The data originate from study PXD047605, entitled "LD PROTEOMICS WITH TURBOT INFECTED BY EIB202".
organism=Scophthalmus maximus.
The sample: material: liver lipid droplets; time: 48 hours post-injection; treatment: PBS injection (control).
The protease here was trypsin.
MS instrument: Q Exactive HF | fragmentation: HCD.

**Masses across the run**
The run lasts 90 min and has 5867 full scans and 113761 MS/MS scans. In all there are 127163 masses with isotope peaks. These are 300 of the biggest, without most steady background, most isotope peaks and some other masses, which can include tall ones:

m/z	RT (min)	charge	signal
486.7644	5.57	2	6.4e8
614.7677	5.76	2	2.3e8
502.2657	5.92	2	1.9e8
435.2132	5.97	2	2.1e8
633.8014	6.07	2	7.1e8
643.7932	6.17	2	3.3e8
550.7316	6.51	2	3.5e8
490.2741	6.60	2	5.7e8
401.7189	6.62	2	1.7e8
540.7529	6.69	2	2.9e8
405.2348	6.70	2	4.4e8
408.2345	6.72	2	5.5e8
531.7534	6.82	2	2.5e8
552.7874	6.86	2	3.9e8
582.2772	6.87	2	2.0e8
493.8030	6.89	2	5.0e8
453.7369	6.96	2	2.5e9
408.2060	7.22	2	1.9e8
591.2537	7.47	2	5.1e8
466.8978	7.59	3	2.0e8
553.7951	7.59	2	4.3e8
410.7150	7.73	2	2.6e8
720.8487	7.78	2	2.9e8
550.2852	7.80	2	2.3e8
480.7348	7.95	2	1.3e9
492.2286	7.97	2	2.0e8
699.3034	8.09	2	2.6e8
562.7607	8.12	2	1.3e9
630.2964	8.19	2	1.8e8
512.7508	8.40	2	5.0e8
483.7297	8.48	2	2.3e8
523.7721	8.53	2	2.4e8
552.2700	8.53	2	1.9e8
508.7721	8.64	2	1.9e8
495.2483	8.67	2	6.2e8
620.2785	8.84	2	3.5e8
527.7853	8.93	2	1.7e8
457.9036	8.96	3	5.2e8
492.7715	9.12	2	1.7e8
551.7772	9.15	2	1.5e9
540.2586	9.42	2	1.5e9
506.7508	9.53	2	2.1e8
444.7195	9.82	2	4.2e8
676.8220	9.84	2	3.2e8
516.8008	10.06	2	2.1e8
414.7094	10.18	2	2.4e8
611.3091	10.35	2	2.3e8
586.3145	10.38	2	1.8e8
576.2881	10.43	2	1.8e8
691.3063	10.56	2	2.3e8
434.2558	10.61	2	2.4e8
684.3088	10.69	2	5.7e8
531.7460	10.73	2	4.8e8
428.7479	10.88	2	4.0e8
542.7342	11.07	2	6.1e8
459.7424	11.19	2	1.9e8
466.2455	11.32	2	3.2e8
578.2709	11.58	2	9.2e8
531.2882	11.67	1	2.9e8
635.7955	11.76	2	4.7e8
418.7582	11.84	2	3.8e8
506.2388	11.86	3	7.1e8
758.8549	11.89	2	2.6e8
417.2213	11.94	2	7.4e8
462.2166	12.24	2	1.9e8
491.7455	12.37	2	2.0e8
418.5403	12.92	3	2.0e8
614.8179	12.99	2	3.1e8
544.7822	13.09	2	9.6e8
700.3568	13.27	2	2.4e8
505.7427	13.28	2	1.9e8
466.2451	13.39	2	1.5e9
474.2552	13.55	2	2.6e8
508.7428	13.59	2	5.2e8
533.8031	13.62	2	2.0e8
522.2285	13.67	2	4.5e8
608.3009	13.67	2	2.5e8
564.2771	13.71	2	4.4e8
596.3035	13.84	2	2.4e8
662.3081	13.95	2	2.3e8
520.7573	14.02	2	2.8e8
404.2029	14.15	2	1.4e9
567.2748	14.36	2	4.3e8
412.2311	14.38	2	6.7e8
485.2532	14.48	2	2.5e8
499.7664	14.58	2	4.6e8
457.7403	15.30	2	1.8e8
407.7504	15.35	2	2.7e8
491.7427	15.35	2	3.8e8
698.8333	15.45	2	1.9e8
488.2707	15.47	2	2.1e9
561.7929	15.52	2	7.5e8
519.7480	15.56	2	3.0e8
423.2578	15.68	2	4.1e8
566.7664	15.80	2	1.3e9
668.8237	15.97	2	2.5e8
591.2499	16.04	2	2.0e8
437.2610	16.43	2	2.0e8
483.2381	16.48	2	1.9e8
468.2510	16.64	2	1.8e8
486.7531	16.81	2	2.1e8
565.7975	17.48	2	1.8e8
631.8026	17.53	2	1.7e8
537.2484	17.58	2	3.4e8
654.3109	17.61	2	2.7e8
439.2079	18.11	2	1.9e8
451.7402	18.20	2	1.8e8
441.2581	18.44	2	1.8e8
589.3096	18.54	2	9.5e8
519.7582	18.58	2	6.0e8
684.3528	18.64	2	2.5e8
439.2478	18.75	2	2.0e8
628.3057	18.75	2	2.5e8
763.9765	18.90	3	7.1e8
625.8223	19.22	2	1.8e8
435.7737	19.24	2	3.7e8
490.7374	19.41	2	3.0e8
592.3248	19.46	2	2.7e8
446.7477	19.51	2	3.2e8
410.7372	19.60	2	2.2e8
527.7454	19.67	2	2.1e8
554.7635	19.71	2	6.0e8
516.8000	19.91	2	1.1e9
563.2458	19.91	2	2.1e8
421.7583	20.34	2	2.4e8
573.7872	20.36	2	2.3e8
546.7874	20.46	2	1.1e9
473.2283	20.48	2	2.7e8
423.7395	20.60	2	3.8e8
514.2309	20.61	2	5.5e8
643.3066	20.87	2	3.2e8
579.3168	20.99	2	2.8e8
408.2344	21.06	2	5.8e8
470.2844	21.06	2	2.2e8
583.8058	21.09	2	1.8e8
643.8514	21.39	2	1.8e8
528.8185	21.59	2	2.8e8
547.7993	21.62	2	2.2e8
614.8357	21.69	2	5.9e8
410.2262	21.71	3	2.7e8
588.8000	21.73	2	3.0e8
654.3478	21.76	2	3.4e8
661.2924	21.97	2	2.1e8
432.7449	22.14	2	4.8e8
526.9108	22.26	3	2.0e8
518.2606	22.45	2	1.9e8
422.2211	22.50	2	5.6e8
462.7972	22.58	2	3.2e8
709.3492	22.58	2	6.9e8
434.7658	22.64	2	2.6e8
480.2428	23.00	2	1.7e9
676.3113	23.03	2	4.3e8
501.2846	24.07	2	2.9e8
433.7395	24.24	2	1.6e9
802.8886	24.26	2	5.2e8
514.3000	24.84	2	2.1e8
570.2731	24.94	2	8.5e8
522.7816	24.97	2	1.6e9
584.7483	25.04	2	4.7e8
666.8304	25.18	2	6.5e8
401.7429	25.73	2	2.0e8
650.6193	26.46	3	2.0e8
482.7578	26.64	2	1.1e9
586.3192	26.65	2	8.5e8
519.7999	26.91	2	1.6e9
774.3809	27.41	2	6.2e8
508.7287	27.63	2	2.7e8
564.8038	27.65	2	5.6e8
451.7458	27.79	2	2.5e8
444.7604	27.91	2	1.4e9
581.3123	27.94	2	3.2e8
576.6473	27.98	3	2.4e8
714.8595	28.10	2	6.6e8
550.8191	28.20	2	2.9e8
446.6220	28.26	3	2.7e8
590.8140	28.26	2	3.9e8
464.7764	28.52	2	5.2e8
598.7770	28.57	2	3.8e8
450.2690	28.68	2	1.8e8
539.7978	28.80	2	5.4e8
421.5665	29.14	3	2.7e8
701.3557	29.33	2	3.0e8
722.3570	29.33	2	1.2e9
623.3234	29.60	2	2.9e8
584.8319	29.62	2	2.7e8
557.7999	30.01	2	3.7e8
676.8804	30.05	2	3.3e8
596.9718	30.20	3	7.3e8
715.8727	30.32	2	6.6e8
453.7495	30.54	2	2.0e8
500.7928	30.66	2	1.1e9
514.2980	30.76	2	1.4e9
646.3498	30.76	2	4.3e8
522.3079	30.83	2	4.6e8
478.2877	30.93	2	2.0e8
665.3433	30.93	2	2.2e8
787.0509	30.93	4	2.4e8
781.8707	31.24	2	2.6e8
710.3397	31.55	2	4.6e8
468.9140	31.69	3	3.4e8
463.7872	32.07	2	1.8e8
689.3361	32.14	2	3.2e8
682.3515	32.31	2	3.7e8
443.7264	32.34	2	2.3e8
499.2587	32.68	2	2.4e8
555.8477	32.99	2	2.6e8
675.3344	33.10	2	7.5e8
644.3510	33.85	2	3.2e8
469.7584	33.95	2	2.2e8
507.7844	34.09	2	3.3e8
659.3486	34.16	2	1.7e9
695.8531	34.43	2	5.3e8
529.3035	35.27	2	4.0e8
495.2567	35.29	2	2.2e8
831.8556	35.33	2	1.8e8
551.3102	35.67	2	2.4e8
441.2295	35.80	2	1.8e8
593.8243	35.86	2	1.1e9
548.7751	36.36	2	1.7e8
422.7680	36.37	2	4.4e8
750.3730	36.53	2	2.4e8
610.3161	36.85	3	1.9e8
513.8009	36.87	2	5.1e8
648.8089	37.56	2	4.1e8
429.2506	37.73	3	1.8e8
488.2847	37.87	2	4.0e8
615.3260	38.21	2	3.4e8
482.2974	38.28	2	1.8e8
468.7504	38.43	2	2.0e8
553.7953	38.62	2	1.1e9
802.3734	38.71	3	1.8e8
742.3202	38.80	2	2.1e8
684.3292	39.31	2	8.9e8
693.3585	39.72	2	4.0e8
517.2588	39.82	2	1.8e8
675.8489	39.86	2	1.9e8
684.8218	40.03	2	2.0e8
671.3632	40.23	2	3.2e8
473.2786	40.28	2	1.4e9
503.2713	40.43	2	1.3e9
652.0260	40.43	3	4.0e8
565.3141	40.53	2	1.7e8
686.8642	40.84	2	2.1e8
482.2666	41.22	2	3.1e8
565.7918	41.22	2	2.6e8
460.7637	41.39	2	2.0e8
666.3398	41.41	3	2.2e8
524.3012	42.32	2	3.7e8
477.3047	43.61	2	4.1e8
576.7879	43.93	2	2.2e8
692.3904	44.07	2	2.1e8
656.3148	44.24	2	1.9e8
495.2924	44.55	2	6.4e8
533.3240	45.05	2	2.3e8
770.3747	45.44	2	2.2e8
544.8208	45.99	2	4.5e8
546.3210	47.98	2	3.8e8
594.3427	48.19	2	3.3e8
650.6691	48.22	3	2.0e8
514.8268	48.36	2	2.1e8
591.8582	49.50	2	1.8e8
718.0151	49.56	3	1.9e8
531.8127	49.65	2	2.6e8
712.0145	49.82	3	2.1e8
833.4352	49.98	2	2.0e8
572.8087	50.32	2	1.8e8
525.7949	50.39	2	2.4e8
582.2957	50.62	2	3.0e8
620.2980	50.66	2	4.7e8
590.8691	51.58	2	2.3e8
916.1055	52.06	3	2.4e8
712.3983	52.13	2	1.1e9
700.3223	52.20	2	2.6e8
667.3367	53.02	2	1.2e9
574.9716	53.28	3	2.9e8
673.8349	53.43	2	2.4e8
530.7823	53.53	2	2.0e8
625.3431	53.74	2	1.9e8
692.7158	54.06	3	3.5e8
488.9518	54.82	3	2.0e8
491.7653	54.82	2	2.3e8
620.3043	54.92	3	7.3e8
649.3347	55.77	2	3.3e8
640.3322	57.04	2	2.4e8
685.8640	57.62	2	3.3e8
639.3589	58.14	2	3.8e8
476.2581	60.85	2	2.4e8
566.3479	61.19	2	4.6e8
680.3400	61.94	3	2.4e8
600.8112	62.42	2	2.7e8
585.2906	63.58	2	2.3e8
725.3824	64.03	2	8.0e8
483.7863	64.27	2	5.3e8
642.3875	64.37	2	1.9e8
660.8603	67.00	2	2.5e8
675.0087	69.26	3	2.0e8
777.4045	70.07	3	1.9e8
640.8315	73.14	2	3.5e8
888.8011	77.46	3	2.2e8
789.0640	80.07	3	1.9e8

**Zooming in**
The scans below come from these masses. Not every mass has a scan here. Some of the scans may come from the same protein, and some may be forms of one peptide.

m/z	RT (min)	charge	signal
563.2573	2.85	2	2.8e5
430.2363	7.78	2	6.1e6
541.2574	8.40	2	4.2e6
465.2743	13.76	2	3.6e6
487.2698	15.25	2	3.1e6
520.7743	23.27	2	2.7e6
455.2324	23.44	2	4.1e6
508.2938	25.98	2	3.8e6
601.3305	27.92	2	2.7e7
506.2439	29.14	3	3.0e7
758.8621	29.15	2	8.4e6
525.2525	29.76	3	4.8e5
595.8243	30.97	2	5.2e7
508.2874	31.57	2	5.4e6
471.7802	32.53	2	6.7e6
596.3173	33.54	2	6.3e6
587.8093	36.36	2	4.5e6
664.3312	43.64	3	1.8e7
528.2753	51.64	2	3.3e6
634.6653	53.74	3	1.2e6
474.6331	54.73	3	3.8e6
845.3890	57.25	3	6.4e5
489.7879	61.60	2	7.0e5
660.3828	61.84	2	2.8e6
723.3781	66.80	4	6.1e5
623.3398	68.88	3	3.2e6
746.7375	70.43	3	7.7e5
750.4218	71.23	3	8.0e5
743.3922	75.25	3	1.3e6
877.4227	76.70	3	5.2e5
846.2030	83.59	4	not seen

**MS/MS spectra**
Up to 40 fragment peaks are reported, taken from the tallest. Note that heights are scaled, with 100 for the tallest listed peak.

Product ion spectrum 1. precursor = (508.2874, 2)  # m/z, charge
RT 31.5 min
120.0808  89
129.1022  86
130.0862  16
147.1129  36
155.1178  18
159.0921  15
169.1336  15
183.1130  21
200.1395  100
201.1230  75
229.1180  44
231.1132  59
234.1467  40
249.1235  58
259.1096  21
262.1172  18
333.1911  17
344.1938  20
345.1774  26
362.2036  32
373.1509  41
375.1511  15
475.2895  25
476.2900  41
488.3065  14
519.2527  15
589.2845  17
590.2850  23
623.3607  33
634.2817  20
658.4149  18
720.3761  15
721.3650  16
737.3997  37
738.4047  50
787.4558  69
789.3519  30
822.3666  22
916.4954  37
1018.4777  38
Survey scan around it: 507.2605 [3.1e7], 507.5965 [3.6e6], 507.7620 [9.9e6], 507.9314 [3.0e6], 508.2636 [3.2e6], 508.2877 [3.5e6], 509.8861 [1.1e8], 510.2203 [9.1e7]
Peak annotations:
147.1129 → y1
488.3065 → y4
658.4149 → y6
787.4558 → y7
916.4954 → y8
229.1180 → b2
129.1022 → y1-H2O
130.0862 → y1-NH3
201.1230 → a2
Candidates:
1. VEEAVDILK 0.99
Probably co-isolated: NLFKPVSTDGEWK [z=3] - y2 333.1911, y4 519.2527, y5 634.2817, y7 822.3666, y9 1018.4777

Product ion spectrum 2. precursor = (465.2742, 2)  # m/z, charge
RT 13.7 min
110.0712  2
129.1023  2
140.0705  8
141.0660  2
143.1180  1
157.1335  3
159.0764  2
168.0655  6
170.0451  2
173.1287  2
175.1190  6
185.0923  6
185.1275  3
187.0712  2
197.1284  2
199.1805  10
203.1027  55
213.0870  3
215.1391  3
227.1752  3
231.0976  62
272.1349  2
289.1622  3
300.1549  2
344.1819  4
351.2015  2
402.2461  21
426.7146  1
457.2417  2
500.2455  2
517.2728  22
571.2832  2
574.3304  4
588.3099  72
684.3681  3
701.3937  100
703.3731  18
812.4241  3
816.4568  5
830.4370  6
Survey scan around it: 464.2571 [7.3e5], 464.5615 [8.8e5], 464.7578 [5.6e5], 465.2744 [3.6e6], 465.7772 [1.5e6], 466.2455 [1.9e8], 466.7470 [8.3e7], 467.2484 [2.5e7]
Peak annotations:
175.1190 → y1
574.3304 → y5
703.3731 → y6
816.4568 → y7
227.1752 → b2
199.1805 → a2
Candidates:
1. IIETQGLR 0.90
Probably co-isolated: TEIADLNR [z=2] - b2 231.0976, y2 289.1622, b3 344.1819, y3 402.2461, y4 517.2728, y5 588.3099, y6 701.3937, y7 830.4370

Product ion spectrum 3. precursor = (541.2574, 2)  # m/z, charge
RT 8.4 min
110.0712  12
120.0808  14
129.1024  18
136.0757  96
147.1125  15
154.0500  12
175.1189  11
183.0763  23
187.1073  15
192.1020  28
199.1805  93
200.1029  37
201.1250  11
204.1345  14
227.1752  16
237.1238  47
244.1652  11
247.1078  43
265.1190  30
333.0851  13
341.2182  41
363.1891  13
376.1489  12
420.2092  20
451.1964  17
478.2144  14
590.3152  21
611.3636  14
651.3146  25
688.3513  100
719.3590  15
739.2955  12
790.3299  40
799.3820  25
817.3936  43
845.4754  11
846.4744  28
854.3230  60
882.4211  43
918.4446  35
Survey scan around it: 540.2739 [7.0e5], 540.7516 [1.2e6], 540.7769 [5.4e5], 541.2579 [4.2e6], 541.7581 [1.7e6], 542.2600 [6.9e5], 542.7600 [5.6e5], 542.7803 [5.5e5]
Peak annotations:
147.1125 → y1
363.1891 → y3
478.2144 → y4
688.3513 → y6
817.3936 → y7
918.4446 → y8
265.1190 → b2
129.1024 → y1-H2O
799.3820 → y7-H2O
247.1078 → b2-H2O
376.1489 → b3-H2O
237.1238 → a2
136.0757 → imm Y
Candidates:
1. YTEPIDSEK 0.99

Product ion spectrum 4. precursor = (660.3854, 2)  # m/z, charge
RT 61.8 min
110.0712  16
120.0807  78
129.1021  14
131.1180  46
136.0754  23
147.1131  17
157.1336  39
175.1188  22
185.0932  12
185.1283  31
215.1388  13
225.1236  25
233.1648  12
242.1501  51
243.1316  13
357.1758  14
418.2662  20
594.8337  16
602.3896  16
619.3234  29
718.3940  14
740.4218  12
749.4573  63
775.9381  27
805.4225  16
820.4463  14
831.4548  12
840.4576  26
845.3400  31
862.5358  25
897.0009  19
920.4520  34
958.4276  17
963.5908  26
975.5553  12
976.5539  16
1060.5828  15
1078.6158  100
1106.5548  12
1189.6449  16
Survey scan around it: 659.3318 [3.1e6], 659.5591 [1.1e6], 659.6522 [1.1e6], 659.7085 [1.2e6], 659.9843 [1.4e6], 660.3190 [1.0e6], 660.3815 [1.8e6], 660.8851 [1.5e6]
Peak annotations:
147.1131 → y1
418.2662 → y4
602.3896 → y6
749.4573 → y7
862.5358 → y8
963.5908 → y9
1078.6158 → y10
242.1501 → b2
357.1758 → b3
129.1021 → y1-H2O
1189.6449 → y11-NH3
594.8337 → y11-H2O++
225.1236 → b2-NH3
157.1336 → int(AL-CO)
185.1283 → int(AL)
215.1388 → int(TI)
120.0807 → imm F
Candidates:
1. LQDTIFALGLTK 0.99

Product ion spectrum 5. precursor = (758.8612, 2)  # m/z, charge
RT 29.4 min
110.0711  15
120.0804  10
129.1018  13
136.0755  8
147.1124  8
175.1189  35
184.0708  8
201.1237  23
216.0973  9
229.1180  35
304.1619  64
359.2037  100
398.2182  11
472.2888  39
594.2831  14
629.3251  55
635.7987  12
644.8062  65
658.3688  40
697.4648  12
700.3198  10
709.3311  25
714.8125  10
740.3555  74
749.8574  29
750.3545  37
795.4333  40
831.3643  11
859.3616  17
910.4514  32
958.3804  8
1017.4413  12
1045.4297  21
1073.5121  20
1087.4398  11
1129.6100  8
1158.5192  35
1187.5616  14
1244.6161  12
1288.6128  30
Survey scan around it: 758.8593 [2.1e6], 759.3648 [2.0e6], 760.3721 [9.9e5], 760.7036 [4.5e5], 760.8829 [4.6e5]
Peak annotations:
175.1189 → y1
359.2037 → y3
472.2888 → y4
658.3688 → y5
795.4333 → y6
398.2182 → y6++
910.4514 → y7
1073.5121 → y8
1187.5616 → y9
594.2831 → y9++
1288.6128 → y10
644.8062 → y10++
709.3311 → y11++
229.1180 → b2
859.3616 → b7
1045.4297 → b8
1158.5192 → b9
635.7987 → y10-H2O++
700.3198 → y11-H2O++
201.1237 → a2
831.3643 → a7
1017.4413 → a8
749.8574 → precursor-H2O++
750.3545 → precursor-NH3++
216.0973 → int(TN)
110.0711 → imm H
136.0755 → imm Y
Candidates:
1. VETNYDHWLPSR 0.99

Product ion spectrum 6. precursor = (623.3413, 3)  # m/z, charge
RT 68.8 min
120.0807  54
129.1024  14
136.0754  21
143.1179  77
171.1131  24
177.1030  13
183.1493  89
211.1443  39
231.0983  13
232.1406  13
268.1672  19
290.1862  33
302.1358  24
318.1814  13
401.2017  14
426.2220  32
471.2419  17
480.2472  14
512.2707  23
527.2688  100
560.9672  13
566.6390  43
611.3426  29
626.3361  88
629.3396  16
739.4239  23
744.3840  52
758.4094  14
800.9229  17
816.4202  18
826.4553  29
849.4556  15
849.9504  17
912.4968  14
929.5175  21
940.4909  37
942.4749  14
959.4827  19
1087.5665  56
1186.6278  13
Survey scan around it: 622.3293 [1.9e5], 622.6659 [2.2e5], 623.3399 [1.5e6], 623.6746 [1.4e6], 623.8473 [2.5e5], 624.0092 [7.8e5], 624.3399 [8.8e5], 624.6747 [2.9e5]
Peak annotations:
232.1406 → y2
426.2220 → y4
527.2688 → y5
626.3361 → y6
739.4239 → y7
826.4553 → y8
940.4909 → y9
1087.5665 → y10
1186.6278 → y11
629.3396 → y12++
744.3840 → y14++
800.9229 → y15++
849.4556 → y16++
566.6390 → y16+++
171.1131 → b2
268.1672 → b3
611.3426 → b6
143.1179 → a2
183.1493 → int(LP-CO)
211.1443 → int(LP)
231.0983 → int(TE)
302.1358 → int(TEA)
318.1814 → int(AVF)
401.2017 → int(TEAV)
512.2707 → int(PITEA)
120.0807 → imm F
849.9504 → y16++ iso1
Candidates:
1. GLPITEAVFNSLVTGHGR 0.99

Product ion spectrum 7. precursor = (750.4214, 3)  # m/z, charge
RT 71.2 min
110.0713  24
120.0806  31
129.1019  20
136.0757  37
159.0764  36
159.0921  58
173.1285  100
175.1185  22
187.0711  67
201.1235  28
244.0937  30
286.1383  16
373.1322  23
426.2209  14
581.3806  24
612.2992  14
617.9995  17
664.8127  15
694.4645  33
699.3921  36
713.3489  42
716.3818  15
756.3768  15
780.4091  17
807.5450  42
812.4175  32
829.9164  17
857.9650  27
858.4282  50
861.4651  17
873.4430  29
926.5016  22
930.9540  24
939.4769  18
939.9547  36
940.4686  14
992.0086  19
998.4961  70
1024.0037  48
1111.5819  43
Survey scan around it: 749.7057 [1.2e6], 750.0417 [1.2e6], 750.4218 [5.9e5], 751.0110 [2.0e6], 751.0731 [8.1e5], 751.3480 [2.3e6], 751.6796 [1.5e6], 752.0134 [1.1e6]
Peak annotations:
581.3806 → y5
694.4645 → y6
807.5450 → y7
129.1019 → y1-H2O
110.0713 → imm H
120.0806 → imm F
Candidates:
1. VPDFQLTNNANNLLIIAHIK as its M+1 isotope 0.60

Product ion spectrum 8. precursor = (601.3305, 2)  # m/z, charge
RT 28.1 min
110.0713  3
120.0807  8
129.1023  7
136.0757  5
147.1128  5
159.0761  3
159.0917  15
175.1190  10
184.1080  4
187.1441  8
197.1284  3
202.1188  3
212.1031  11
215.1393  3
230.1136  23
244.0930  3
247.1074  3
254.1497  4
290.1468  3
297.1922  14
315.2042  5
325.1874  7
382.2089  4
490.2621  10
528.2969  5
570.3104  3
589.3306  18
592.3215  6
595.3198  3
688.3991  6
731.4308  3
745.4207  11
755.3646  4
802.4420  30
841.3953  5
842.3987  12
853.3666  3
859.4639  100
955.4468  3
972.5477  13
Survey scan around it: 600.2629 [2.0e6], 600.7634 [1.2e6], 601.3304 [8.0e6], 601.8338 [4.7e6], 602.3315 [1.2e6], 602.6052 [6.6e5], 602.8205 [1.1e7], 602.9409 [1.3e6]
Peak annotations:
175.1190 → y1
290.1468 → y2
490.2621 → y4
589.3306 → y5
688.3991 → y6
745.4207 → y7
802.4420 → y8
859.4639 → y9
972.5477 → y10
230.1136 → b3
528.2969 → y11-H2O++
212.1031 → b3-H2O
325.1874 → b4-H2O
382.2089 → b5-H2O
595.3198 → b8-H2O
202.1188 → a3
592.3215 → precursor-H2O++
159.0761 → int(GT)
187.1441 → int(TL-CO)
197.1284 → int(TL-H2O)
215.1393 → int(TL)
Candidates:
1. AGTLGGGVVSIDR 0.99

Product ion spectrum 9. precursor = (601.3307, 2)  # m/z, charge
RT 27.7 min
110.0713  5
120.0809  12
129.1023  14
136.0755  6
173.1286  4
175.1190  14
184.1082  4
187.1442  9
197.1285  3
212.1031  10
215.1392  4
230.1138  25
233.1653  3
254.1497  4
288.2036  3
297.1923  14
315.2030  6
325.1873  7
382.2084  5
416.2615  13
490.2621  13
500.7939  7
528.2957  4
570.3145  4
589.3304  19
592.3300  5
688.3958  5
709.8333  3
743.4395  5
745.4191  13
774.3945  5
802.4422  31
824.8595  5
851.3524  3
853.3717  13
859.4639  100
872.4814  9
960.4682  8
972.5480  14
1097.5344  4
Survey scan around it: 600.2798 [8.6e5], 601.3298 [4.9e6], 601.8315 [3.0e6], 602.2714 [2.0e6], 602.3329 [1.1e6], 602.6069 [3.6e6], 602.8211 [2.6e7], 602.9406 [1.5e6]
Same precursor as scan 8 and at about the same time. Recurring here: that scan's y1, y4, y5, y6, y7, y8, y9 and y10.
Peak annotations:
175.1190 → y1
490.2621 → y4
589.3304 → y5
688.3958 → y6
745.4191 → y7
802.4422 → y8
859.4639 → y9
972.5480 → y10
230.1138 → b3
528.2957 → y11-H2O++
212.1031 → b3-H2O
325.1873 → b4-H2O
382.2084 → b5-H2O
592.3300 → precursor-H2O++
187.1442 → int(TL-CO)
197.1285 → int(TL-H2O)
215.1392 → int(TL)
Candidates:
1. AGTLGGGVVSIDR 0.99

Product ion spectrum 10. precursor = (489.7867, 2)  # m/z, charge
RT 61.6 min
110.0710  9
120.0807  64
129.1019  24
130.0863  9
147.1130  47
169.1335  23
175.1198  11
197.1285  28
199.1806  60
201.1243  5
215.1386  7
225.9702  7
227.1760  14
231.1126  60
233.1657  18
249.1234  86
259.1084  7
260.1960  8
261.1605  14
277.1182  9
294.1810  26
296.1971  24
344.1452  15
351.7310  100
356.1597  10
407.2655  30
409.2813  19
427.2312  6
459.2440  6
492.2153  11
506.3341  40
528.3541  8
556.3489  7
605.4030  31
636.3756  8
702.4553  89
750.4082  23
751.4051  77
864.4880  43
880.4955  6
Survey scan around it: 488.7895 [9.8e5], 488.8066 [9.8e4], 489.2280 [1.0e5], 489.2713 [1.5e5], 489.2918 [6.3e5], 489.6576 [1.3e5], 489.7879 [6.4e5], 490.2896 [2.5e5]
Peak annotations:
147.1130 → y1
294.1810 → y2
407.2655 → y3
506.3341 → y4
605.4030 → y5
702.4553 → y6
351.7310 → y6++
277.1182 → b2
129.1019 → y1-H2O
130.0863 → y1-NH3
259.1084 → b2-H2O
356.1597 → b3-H2O
249.1234 → a2
169.1335 → int(PV-CO)
197.1285 → int(PV)
233.1657 → int(LF-CO)
261.1605 → int(LF)
296.1971 → int(PVV)
409.2813 → int(PVVL)
556.3489 → int(PVVLF)
120.0807 → imm F
Candidates:
1. EFPVVLFK 0.99

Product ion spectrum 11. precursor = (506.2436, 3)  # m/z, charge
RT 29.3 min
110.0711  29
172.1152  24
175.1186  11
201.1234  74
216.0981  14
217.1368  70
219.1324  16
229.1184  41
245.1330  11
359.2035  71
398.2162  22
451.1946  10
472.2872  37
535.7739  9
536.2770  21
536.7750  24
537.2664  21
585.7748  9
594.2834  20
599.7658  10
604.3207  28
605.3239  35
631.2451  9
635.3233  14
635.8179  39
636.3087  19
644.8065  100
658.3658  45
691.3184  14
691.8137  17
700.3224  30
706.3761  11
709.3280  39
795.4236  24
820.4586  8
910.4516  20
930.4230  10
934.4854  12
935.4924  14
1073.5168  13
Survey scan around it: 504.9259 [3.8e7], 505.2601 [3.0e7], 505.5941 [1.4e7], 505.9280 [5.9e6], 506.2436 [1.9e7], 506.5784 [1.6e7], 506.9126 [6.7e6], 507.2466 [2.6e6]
Same neutral mass as scan 5, in a different charge state and at about the same time. Recurring here: scan 5's y5, y6, y6++, y7, y8, y9++, y10++ and y11++.
Peak annotations:
175.1186 → y1
359.2035 → y3
472.2872 → y4
658.3658 → y5
795.4236 → y6
398.2162 → y6++
910.4516 → y7
1073.5168 → y8
537.2664 → y8++
594.2834 → y9++
644.8065 → y10++
709.3280 → y11++
229.1184 → b2
585.7748 → y9-NH3++
700.3224 → y11-H2O++
201.1234 → a2
216.0981 → int(TN)
110.0711 → imm H
Candidates:
1. VETNYDHWLPSR 0.99

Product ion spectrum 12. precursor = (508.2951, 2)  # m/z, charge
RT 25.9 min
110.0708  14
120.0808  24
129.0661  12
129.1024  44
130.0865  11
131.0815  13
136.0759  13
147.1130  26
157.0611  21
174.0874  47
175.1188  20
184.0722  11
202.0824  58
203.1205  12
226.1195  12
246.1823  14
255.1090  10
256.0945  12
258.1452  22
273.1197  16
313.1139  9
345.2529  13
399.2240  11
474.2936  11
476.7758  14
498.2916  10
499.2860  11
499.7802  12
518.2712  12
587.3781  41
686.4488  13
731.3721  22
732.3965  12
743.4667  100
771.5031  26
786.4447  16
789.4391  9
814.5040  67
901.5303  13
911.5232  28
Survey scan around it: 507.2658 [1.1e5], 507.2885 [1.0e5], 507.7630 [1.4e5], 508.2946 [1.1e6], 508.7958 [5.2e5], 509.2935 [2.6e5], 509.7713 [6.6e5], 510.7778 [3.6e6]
Peak annotations:
147.1130 → y1
246.1823 → y2
345.2529 → y3
474.2936 → y4
587.3781 → y5
686.4488 → y6
743.4667 → y7
814.5040 → y8
901.5303 → y9
202.0824 → b2
273.1197 → b3
129.1024 → y1-H2O
130.0865 → y1-NH3
184.0722 → b2-H2O
255.1090 → b3-H2O
256.0945 → b3-NH3
313.1139 → b4-NH3
174.0874 → a2
499.2860 → precursor-H2O++
499.7802 → precursor-NH3++
129.0661 → int(AG)
399.2240 → int(GVLE)
Candidates:
1. NSAGVLEVVK 0.99

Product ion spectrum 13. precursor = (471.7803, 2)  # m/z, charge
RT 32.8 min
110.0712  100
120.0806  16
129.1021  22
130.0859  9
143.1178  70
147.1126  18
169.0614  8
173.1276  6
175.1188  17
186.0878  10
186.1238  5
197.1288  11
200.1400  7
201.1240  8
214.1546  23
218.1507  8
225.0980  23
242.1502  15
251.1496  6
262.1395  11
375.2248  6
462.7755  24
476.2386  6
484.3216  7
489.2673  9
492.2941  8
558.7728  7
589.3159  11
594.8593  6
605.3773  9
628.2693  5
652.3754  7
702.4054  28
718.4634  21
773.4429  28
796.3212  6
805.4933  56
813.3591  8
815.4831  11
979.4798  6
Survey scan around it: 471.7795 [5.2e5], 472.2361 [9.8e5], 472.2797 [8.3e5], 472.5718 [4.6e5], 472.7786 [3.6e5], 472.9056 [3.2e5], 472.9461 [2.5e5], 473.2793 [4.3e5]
Peak annotations:
175.1188 → y1
492.2941 → y4
605.3773 → y5
718.4634 → y6
805.4933 → y7
225.0980 → b2
462.7755 → precursor-H2O++
173.1276 → int(SL-CO)
201.1240 → int(SL)
110.0712 → imm H
120.0806 → imm F
Candidates:
1. HSLILGFR 0.99

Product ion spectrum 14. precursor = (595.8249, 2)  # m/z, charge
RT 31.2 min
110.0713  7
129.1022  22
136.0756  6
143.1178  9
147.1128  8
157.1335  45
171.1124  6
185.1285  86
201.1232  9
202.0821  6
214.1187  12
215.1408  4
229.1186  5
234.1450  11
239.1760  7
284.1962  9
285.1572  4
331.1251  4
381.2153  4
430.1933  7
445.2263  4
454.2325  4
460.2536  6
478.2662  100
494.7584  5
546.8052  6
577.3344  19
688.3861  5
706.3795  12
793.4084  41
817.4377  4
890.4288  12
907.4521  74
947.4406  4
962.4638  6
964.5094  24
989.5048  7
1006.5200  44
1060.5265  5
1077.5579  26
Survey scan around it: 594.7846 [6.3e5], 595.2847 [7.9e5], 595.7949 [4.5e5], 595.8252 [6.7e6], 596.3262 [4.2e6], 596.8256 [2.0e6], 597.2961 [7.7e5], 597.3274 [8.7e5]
Peak annotations:
147.1128 → y1
234.1450 → y2
381.2153 → y3
478.2662 → y4
577.3344 → y5
706.3795 → y6
793.4084 → y7
907.4521 → y8
454.2325 → y8++
1006.5200 → y9
1077.5579 → y10
185.1285 → b2
284.1962 → b3
129.1022 → y1-H2O
460.2536 → y4-H2O
890.4288 → y8-NH3
445.2263 → y8-H2O++
494.7584 → y9-H2O++
1060.5265 → y10-NH3
157.1335 → a2
143.1178 → int(AV-CO)
171.1124 → int(AV)
201.1232 → int(EV-CO)
202.0821 → int(NS)
214.1187 → int(VN)
229.1186 → int(EV)
285.1572 → int(AVN)
331.1251 → int(NSE)
430.1933 → int(VNSE)
Candidates:
1. IAVNSEVPFSK 0.99

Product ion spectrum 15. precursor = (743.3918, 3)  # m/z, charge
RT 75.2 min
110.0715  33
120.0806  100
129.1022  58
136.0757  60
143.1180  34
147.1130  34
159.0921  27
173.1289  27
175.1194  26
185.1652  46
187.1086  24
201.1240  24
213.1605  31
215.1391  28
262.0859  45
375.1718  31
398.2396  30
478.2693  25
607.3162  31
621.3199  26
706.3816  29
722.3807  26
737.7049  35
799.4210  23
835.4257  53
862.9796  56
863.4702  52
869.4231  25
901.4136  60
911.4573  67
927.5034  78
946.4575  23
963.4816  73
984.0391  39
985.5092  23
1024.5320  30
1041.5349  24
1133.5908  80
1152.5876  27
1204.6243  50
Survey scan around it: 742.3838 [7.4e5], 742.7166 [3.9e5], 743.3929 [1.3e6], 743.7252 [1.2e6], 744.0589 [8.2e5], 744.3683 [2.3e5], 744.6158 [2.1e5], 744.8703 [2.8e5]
Peak annotations:
147.1130 → y1
478.2693 → y4
607.3162 → y5
706.3816 → y6
835.4257 → y7
963.4816 → y8
1133.5908 → y10
1204.6243 → y11
213.1605 → b2
398.2396 → b4
911.4573 → b10
1024.5320 → b11
129.1022 → y1-H2O
946.4575 → y8-NH3
722.3807 → b8-H2O
185.1652 → a2
173.1289 → int(SL-CO)
201.1240 → int(SL)
Candidates:
1. LVNALGGDGNIAGIQEVESLMK 0.99

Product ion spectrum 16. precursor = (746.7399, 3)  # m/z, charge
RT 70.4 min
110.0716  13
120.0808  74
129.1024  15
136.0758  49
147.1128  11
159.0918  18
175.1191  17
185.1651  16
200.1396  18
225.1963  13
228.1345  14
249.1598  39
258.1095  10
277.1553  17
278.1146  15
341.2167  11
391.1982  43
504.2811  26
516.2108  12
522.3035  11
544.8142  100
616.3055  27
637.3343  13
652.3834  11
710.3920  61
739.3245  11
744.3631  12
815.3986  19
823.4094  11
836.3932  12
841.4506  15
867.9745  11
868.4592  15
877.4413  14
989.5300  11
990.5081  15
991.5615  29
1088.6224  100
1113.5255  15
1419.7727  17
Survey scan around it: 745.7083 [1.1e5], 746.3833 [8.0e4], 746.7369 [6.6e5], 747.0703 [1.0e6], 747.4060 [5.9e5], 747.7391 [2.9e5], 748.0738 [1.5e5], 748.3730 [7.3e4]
Peak annotations:
175.1191 → y1
652.3834 → y5
991.5615 → y8
1088.6224 → y9
544.8142 → y9++
1419.7727 → y12
710.3920 → y12++
277.1553 → b2
391.1982 → b3
504.2811 → b4
249.1598 → a2
200.1396 → int(NL-CO)
228.1345 → int(NL)
278.1146 → int(YN)
341.2167 → int(NLL)
110.0716 → imm H
120.0808 → imm F
136.0758 → imm Y
Candidates:
1. LYNLLSDPSFPPLEHNIIR 0.90

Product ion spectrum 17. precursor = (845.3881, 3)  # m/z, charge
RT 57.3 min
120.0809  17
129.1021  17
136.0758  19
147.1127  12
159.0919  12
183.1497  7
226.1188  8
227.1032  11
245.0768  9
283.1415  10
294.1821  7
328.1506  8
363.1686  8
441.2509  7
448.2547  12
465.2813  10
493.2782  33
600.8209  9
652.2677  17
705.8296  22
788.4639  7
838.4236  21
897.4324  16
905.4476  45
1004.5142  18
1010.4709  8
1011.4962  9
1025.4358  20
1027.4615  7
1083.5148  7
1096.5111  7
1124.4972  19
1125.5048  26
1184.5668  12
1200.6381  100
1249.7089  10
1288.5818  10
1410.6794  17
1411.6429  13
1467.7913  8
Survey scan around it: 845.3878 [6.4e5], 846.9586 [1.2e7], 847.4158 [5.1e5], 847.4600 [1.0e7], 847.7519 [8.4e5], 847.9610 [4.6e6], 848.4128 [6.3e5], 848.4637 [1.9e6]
Peak annotations:
147.1127 → y1
897.4324 → y8
1083.5148 → y9
1184.5668 → y10
705.8296 → y12++
652.2677 → b6
1025.4358 → b9
1124.4972 → b10
129.1021 → y1-H2O
1096.5111 → a10
328.1506 → int(PET)
120.0809 → imm F
136.0758 → imm Y
159.0919 → imm W
1125.5048 → b10 iso1
Candidates:
1. NN[Deamidated]GHEVPFEVPETWYDQAATTK 0.70
2. N[Deamidated]NGHEVPFEVPETWYDQAATTK 0.20
Localization is not certain.

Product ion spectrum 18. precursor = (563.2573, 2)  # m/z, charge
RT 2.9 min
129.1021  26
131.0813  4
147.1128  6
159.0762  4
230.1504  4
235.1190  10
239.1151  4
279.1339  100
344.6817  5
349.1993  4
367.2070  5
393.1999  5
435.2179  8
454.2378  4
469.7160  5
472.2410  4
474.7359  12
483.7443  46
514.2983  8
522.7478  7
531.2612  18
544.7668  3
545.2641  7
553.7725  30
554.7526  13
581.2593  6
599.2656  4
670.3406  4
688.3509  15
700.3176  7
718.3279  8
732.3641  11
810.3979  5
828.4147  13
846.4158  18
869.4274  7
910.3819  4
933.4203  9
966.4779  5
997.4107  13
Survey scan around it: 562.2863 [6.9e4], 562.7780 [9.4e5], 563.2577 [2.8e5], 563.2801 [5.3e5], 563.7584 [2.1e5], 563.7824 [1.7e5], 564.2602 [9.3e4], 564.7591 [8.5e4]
Peak annotations:
147.1128 → y1
581.2593 → y5
910.3819 → y8
997.4107 → y9
129.1021 → y1-H2O
933.4203 → y9-CH4SO
531.2612 → precursor-CH4SO++
Candidates:
1. KSDDVESM[Oxidation]AK 0.90

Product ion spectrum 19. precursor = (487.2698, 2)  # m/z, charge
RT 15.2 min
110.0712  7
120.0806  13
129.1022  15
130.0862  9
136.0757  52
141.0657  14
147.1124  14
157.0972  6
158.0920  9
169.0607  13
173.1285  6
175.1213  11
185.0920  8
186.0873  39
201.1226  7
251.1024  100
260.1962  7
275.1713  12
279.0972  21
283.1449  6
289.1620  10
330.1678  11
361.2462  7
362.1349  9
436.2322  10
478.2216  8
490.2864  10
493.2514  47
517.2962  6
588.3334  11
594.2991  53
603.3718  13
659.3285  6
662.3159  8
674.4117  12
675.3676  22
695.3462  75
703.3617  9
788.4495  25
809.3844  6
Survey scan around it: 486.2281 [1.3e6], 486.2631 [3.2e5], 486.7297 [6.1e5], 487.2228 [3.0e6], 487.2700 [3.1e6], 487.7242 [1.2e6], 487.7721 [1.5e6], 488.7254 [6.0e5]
Peak annotations:
147.1124 → y1
260.1962 → y2
361.2462 → y3
490.2864 → y4
603.3718 → y5
674.4117 → y6
788.4495 → y7
186.0873 → b2
129.1022 → y1-H2O
130.0862 → y1-NH3
169.0607 → b2-NH3
158.0920 → a2
Candidates:
1. ANNALETLK 0.99
Probably co-isolated: DYTTGFGGR [z=2] - b2 279.0972, y3 289.1620, y4 436.2322, y5 493.2514, y6 594.2991, y7 695.3462

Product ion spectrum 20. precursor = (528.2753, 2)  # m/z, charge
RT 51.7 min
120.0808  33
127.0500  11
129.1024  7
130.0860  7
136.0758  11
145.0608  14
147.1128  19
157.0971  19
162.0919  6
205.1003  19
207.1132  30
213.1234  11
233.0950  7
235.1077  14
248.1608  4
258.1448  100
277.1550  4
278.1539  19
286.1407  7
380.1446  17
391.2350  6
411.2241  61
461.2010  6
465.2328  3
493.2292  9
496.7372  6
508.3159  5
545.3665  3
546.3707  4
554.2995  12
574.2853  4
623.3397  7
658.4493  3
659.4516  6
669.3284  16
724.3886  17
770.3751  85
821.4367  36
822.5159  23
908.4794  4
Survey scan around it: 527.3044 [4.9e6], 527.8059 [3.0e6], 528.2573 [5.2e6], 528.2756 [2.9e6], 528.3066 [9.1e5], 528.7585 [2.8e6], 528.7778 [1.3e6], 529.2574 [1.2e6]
Peak annotations:
147.1128 → y1
248.1608 → y2
508.3159 → y4
623.3397 → y5
724.3886 → y6
821.4367 → y7
411.2241 → y7++
908.4794 → y8
235.1077 → b2
129.1024 → y1-H2O
130.0860 → y1-NH3
207.1132 → a2
286.1407 → int(SPT)
461.2010 → int(PTDF)
574.2853 → int(PTDFL)
120.0808 → imm F
Candidates:
1. FSPTDFLTK 0.99

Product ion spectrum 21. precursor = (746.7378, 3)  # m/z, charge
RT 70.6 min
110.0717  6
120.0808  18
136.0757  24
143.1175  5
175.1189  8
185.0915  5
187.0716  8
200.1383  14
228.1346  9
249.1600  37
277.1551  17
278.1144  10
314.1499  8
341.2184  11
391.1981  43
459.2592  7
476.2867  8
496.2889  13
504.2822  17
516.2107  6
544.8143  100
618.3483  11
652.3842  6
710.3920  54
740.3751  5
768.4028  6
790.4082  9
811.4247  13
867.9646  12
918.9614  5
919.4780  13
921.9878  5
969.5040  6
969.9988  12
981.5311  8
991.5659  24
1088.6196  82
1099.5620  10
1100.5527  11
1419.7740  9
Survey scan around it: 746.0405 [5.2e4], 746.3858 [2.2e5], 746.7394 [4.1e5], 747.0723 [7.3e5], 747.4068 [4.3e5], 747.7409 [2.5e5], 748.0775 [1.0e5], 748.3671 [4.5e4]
The same precursor as scan 16 and at about the same time. Shared peaks include that scan's b4, y1, y5, y8, y9, y9++, y12 and y12++.
Peak annotations:
175.1189 → y1
652.3842 → y5
991.5659 → y8
496.2889 → y8++
1088.6196 → y9
544.8143 → y9++
618.3483 → y10++
1419.7740 → y12
710.3920 → y12++
811.4247 → y14++
867.9646 → y15++
981.5311 → y17++
277.1551 → b2
391.1981 → b3
504.2822 → b4
249.1600 → a2
476.2867 → a4
185.0915 → int(PS)
200.1383 → int(NL-CO)
228.1346 → int(NL)
278.1144 → int(YN)
341.2184 → int(NLL)
110.0717 → imm H
120.0808 → imm F
136.0757 → imm Y
Candidates:
1. LYNLLSDPSFPPLEHNIIR 0.99

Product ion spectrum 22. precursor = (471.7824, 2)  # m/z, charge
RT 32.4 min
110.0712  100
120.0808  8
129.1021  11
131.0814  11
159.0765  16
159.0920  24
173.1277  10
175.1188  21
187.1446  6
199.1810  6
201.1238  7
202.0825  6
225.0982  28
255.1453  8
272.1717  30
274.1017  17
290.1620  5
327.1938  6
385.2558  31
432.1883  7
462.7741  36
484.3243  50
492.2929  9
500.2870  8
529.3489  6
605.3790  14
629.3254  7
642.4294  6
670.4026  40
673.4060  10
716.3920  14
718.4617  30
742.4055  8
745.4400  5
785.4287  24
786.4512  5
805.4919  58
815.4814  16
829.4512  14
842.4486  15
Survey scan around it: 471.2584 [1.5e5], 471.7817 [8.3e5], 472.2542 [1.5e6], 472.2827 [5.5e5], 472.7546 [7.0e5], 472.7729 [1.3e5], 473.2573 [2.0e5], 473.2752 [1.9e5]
The same precursor as scan 13 and at about the same time. Recurring here: scan 13's b2, y1, y4, y5, y6 and y7.
Peak annotations:
175.1188 → y1
492.2929 → y4
605.3790 → y5
718.4617 → y6
805.4919 → y7
225.0982 → b2
462.7741 → precursor-H2O++
173.1277 → int(SL-CO)
201.1238 → int(SL)
110.0712 → imm H
120.0808 → imm F
Candidates:
1. HSLILGFR 0.90
Probably co-isolated: TGDWVIPR [z=2] - b2 159.0765, y2 272.1717, b3 274.1017, y3 385.2558, y4 484.3243, y5 670.4026, y6 785.4287, y7 842.4486

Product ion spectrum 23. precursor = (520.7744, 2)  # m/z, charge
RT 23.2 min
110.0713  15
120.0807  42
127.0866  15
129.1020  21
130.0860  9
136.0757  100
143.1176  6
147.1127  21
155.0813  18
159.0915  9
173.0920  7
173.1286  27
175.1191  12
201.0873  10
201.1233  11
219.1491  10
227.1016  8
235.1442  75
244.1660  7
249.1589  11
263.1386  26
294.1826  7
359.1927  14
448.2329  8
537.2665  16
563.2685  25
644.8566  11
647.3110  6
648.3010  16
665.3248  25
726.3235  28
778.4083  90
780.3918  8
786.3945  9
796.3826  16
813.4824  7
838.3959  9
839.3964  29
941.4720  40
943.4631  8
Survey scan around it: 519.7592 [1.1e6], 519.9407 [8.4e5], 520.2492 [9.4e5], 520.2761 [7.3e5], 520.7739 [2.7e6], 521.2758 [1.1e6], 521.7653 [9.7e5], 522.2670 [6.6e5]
Peak annotations:
147.1127 → y1
294.1826 → y2
537.2665 → y4
665.3248 → y5
778.4083 → y6
941.4720 → y7
263.1386 → b2
129.1020 → y1-H2O
130.0860 → y1-NH3
647.3110 → y5-H2O
648.3010 → y5-NH3
235.1442 → a2
120.0807 → imm F
136.0757 → imm Y
Candidates:
1. VYLQNEFK 0.99

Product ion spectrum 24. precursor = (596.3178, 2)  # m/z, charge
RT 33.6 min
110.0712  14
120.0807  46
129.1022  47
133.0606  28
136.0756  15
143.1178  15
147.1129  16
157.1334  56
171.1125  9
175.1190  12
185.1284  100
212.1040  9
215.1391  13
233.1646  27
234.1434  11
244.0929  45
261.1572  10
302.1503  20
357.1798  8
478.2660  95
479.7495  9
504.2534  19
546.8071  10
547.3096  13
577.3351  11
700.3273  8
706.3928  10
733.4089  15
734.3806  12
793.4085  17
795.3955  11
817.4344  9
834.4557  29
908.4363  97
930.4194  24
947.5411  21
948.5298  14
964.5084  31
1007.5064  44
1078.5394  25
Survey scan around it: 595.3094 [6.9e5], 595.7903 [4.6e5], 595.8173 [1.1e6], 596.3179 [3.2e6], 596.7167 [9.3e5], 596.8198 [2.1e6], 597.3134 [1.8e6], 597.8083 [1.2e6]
Relative to scan 14, this peptide measures about 0.99 Da heavier. Recurring here: scan 14's b2, y1, y2, y4, y5 and y7. Shifted by that mass: that scan's y8 to 908.4363, y9 to 1007.5064, y10 to 1078.5394.
Peak annotations:
147.1129 → y1
234.1434 → y2
478.2660 → y4
577.3351 → y5
793.4085 → y7
908.4363 → y8
1007.5064 → y9
504.2534 → y9++
1078.5394 → y10
185.1284 → b2
129.1022 → y1-H2O
157.1334 → a2
143.1178 → int(AV-CO)
171.1125 → int(AV)
120.0807 → imm F
Candidates:
1. IAVN[Deamidated]SEVPFSK 0.99

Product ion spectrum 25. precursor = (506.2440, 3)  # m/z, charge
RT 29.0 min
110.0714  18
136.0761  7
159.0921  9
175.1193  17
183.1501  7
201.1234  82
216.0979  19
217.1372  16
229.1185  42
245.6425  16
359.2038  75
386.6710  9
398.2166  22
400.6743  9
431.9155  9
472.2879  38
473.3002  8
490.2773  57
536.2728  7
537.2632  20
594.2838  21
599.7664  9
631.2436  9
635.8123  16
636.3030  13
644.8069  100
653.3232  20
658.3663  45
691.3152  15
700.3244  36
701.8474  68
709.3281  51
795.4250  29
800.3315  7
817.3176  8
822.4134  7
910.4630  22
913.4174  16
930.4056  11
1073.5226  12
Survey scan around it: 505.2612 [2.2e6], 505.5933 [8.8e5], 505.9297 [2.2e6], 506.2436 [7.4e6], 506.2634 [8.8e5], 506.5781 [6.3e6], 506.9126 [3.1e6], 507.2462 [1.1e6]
The same precursor as scan 11 and at about the same time. Shared peaks include that scan's y5, y6, y6++, y8, y8++, y9++, y10++ and y11++.
Peak annotations:
175.1193 → y1
359.2038 → y3
472.2879 → y4
658.3663 → y5
795.4250 → y6
398.2166 → y6++
1073.5226 → y8
537.2632 → y8++
594.2838 → y9++
644.8069 → y10++
709.3281 → y11++
229.1185 → b2
700.3244 → y11-H2O++
201.1234 → a2
216.0979 → int(TN)
110.0714 → imm H
136.0761 → imm Y
159.0921 → imm W
Candidates:
1. VETNYDHWLPSR 0.99

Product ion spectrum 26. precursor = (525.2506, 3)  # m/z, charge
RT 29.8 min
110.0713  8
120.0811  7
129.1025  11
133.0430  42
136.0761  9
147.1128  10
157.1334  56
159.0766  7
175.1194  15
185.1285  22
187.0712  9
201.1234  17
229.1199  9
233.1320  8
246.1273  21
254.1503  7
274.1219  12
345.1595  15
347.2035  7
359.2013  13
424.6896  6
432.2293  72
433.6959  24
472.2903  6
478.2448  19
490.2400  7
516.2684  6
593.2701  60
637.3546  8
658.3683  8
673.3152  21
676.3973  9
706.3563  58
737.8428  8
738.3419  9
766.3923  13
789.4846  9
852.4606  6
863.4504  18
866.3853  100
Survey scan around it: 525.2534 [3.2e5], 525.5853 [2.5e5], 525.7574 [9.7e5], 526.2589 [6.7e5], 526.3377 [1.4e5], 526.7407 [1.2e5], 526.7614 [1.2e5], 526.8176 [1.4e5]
Against scan 25, this peptide measures about 57.02 Da heavier. Shared peaks include scan 25's b2, y1, y3, y4 and y5. Moved by the same mass, divided by the ion's charge: that scan's y6 to 852.4606, y10++ to 673.3152, y11++ to 737.8428.
Peak annotations:
175.1194 → y1
359.2013 → y3
472.2903 → y4
658.3683 → y5
852.4606 → y6
673.3152 → y10++
737.8428 → y11++
229.1199 → b2
201.1234 → a2
110.0713 → imm H
136.0761 → imm Y
738.3419 → y11++ iso1
Candidates:
1. VETNYDH[Carbamidomethyl]WLPSR 0.70

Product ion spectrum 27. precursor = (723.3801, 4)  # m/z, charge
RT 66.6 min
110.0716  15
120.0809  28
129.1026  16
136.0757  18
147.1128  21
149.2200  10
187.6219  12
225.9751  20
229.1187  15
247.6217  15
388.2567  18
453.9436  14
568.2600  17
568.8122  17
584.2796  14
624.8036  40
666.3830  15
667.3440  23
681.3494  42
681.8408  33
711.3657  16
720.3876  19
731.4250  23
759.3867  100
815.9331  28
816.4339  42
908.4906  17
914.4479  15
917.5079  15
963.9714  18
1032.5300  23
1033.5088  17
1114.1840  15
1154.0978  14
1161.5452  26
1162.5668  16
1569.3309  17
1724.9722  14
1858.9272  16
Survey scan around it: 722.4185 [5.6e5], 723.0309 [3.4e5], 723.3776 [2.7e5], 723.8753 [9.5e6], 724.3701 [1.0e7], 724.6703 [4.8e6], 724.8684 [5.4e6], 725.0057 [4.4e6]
Peak annotations:
147.1128 → y1
388.2567 → y3
731.4250 → y6
917.5079 → y8
568.2600 → b9++
624.8036 → b10++
681.3494 → b11++
759.3867 → b13++
815.9331 → b14++
129.1026 → y1-H2O
229.1187 → int(VE)
110.0716 → imm H
136.0757 → imm Y
816.4339 → b14++ iso1
Candidates:
1. YNHMPQIHNILVGLVENGETELLQK as its M+1 isotope 0.45
2. YNHMPQIHNILVGLVEN[Deamidated]GETELLQK 0.40
The extra dalton could be deamidation or an isotope peak.

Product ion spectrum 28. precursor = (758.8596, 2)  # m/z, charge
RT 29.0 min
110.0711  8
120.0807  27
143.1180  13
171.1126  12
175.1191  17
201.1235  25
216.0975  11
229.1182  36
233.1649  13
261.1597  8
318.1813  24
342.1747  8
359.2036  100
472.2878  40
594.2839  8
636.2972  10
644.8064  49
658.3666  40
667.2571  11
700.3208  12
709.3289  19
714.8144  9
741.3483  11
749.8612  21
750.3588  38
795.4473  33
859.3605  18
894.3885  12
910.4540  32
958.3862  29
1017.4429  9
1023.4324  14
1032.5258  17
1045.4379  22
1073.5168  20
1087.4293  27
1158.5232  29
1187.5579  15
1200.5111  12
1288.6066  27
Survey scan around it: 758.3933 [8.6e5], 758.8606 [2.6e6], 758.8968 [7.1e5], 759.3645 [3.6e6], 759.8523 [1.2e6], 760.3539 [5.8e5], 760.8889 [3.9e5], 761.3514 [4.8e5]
The same precursor as scan 5 and at about the same time. Recurring here: that scan's y5, y7, y8, y9, y9++, y10, y10++ and y11++.
Peak annotations:
175.1191 → y1
359.2036 → y3
472.2878 → y4
658.3666 → y5
910.4540 → y7
1073.5168 → y8
1187.5579 → y9
594.2839 → y9++
1288.6066 → y10
644.8064 → y10++
709.3289 → y11++
229.1182 → b2
859.3605 → b7
1045.4379 → b8
1158.5232 → b9
342.1747 → y3-NH3
636.2972 → y10-NH3++
700.3208 → y11-H2O++
201.1235 → a2
1017.4429 → a8
749.8612 → precursor-H2O++
216.0975 → int(TN)
110.0711 → imm H
750.3588 → precursor-H2O++ iso1
Candidates:
1. VETNYDHWLPSR 0.99
Probably co-isolated: AVFLEYQQM[Oxidation]C[Carbamidomethyl]GR [z=2] - b2 171.1126, b3 318.1813, y7 958.3862, y8 1087.4293, y9 1200.5111

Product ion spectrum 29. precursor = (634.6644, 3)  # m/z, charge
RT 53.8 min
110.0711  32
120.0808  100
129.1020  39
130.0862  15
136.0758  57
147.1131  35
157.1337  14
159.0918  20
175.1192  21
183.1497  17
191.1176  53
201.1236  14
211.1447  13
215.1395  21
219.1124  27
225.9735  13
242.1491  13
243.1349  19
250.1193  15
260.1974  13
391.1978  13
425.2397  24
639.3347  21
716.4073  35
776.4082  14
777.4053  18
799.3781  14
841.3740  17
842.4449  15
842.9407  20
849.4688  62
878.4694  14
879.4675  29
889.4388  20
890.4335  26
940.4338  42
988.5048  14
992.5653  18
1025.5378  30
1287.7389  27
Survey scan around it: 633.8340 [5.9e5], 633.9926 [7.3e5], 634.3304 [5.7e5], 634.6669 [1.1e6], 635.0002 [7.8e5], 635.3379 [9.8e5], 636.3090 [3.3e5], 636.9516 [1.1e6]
Peak annotations:
147.1131 → y1
260.1974 → y2
639.3347 → y5
849.4688 → y7
425.2397 → y7++
842.4449 → y14++
219.1124 → b2
841.3740 → b7
940.4338 → b8
129.1020 → y1-H2O
130.0862 → y1-NH3
191.1176 → a2
183.1497 → int(LP-CO)
211.1447 → int(LP)
215.1395 → int(EL-CO)
243.1349 → int(EL)
110.0711 → imm H
120.0808 → imm F
136.0758 → imm Y
842.9407 → y14++ iso1
Candidates:
1. AFVC[Carbamidomethyl]HPEVLPIYSELK 0.99

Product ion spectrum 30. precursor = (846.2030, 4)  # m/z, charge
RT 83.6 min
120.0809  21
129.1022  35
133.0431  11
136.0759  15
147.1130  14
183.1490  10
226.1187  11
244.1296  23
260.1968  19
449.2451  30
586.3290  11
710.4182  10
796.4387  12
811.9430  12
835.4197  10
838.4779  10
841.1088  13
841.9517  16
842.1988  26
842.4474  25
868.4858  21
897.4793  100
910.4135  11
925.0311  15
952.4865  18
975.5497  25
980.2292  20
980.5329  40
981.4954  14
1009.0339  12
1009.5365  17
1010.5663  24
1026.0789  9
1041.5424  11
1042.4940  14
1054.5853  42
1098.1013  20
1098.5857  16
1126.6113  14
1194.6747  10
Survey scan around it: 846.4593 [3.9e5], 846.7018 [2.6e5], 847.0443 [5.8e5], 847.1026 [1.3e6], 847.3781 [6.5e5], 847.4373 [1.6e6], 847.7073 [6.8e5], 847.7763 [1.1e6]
Peak annotations:
147.1130 → y1
260.1968 → y2
710.4182 → y6
838.4779 → y7
952.4865 → y16++
1009.0339 → y17++
980.5329 → b18++
1041.5424 → b28+++
129.1022 → y1-H2O
841.9517 → precursor-NH3++++
133.0431 → imm C(cam)
842.1988 → precursor-NH3++++ iso1
842.4474 → precursor-NH3++++ iso2
1009.5365 → y17++ iso1
Candidates:
1. AEDKPIGTVLNNIIHALC[Carbamidomethyl]VEENLQHALELK 0.60

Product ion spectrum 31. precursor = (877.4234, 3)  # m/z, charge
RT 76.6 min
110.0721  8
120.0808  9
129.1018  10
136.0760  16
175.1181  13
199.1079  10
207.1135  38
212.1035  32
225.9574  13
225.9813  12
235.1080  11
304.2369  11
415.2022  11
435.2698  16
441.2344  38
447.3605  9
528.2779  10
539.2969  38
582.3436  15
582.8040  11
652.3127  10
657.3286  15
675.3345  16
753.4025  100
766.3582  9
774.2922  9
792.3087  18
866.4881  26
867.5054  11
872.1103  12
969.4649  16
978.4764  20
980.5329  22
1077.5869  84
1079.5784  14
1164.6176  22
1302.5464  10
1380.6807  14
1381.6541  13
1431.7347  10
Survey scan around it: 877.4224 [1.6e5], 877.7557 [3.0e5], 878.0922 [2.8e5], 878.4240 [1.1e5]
Peak annotations:
175.1181 → y1
435.2698 → y3
582.3436 → y4
753.4025 → y6
866.4881 → y7
980.5329 → y8
1077.5869 → y9
539.2969 → y9++
1164.6176 → y10
582.8040 → y10++
1380.6807 → y12
978.4764 → y17++
235.1080 → b2
675.3345 → b6
969.4649 → y17-H2O++
415.2022 → b4-H2O
528.2779 → b5-H2O
657.3286 → b6-H2O
207.1135 → a2
199.1079 → int(PT)
212.1035 → int(PN)
441.2344 → int(PTLE)
120.0808 → imm F
136.0760 → imm Y
Candidates:
1. SFPTLEPNSYNTDSPNIGNFFLR 0.99

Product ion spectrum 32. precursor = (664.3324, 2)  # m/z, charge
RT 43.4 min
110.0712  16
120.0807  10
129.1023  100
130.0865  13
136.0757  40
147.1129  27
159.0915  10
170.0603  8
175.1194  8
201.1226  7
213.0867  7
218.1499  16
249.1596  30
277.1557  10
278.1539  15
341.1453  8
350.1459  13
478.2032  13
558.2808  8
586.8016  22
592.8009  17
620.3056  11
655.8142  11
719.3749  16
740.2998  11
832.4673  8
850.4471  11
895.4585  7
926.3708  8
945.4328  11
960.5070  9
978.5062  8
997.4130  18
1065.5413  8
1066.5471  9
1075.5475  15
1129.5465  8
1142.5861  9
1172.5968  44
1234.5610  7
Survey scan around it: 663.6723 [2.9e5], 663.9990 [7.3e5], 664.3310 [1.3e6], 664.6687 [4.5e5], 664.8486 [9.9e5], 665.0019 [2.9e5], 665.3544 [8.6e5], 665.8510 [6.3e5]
Peak annotations:
147.1129 → y1
218.1499 → y2
850.4471 → y7
978.5062 → y8
558.2808 → y9++
213.0867 → b2
350.1459 → b3
478.2032 → b4
740.2998 → b6
926.3708 → b7
997.4130 → b8
129.1023 → y1-H2O
130.0865 → y1-NH3
201.1226 → y2-NH3
655.8142 → precursor-NH3++
110.0712 → imm H
120.0807 → imm F
159.0915 → imm W
Candidates:
1. [Gln->pyro-Glu]-QTHQFDWALAK 0.90

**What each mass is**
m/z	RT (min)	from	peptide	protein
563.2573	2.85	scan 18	KSDDVESM[Oxidation]AK	LRPPRC
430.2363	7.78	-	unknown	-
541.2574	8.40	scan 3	YTEPIDSEK	Sodium-coupled neutral amino acid symporter 2 (A0A2U9B1G6)
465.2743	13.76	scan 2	IIETQGLR	LRPPRC
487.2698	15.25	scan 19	ANNALETLK	LRPPRC
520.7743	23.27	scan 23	VYLQNEFK	LRPPRC
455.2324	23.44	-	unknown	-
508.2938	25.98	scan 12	NSAGVLEVVK	LRPPRC
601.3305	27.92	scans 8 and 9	AGTLGGGVVSIDR	Large ribosomal subunit protein eL22 (A0A2U9BE05)
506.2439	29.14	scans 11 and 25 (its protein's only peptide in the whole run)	VETNYDHWLPSR	N-acylethanolamine-hydrolyzing acid amidase (A0A8D3AX30) (rests on one peptide)
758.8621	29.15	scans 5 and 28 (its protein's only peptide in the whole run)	VETNYDHWLPSR	N-acylethanolamine-hydrolyzing acid amidase (A0A8D3AX30) (rests on one peptide)
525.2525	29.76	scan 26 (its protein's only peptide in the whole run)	VETNYDH[Carbamidomethyl]WLPSR (uncertain)	N-acylethanolamine-hydrolyzing acid amidase (A0A8D3AX30), if the peptide is right (rests on one peptide)
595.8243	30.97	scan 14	IAVNSEVPFSK	Large ribosomal subunit protein eL22 (A0A2U9BE05)
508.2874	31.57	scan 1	VEEAVDILK	LRPPRC
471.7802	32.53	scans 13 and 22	HSLILGFR	LRPPRC
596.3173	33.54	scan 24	IAVN[Deamidated]SEVPFSK	Large ribosomal subunit protein eL22 (A0A2U9BE05)
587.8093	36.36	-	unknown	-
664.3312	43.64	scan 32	[Gln->pyro-Glu]-QTHQFDWALAK	LRPPRC
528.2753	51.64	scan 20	FSPTDFLTK	LRPPRC
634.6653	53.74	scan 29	AFVC[Carbamidomethyl]HPEVLPIYSELK	Sodium-coupled neutral amino acid symporter 2 (A0A2U9B1G6)
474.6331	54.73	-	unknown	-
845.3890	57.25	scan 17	NN[Deamidated]GHEVPFEVPETWYDQAATTK (site uncertain)	LRPPRC
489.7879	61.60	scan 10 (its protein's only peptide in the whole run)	EFPVVLFK	GNL3 (rests on one peptide)
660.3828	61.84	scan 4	LQDTIFALGLTK	LRPPRC
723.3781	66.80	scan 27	YNHMPQIHNILVGLVENGETELLQK as its M+1 isotope (uncertain)	LRPPRC
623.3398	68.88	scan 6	GLPITEAVFNSLVTGHGR	LRPPRC
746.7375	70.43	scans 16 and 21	LYNLLSDPSFPPLEHNIIR	LRPPRC
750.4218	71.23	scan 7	VPDFQLTNNANNLLIIAHIK as its M+1 isotope (uncertain)	LRPPRC, if the peptide is right
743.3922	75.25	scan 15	LVNALGGDGNIAGIQEVESLMK	LRPPRC
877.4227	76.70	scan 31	SFPTLEPNSYNTDSPNIGNFFLR	LRPPRC
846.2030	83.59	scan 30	AEDKPIGTVLNNIIHALC[Carbamidomethyl]VEENLQHALELK (uncertain)	LRPPRC, if the peptide is right

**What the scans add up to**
- Scans 1, 2, 4, 6, 12, 13, 15, 16, 17, 18, 19, 20, 21, 22, 23, 27, 31 and 32: 16 peptides of Leucine rich pentatricopeptide repeat containing (LRPPRC, A0A8D3CHV6). These scans cover residues 101-111, 193-209, 249-266, 382-404, 480-489, 549-585, 799-807, 843-854, 887-911, 945-952, 1037-1058, 1157-1165 and 1182-1203 of its 1425 residues. Scans 7 and 30 may belong here too.
- Scans 3 and 29: 2 peptides of Sodium-coupled neutral amino acid symporter 2 (SMAX5B_021418, A0A2U9B1G6). These scans cover residues 29-37 and 341-356 of its 954 residues.
- Scans 8, 9, 14 and 24: 2 peptides of Large ribosomal subunit protein eL22 (F2P81_013322, A0A2U9BE05). These scans cover residues 55-67 and 72-82 of its 129 residues.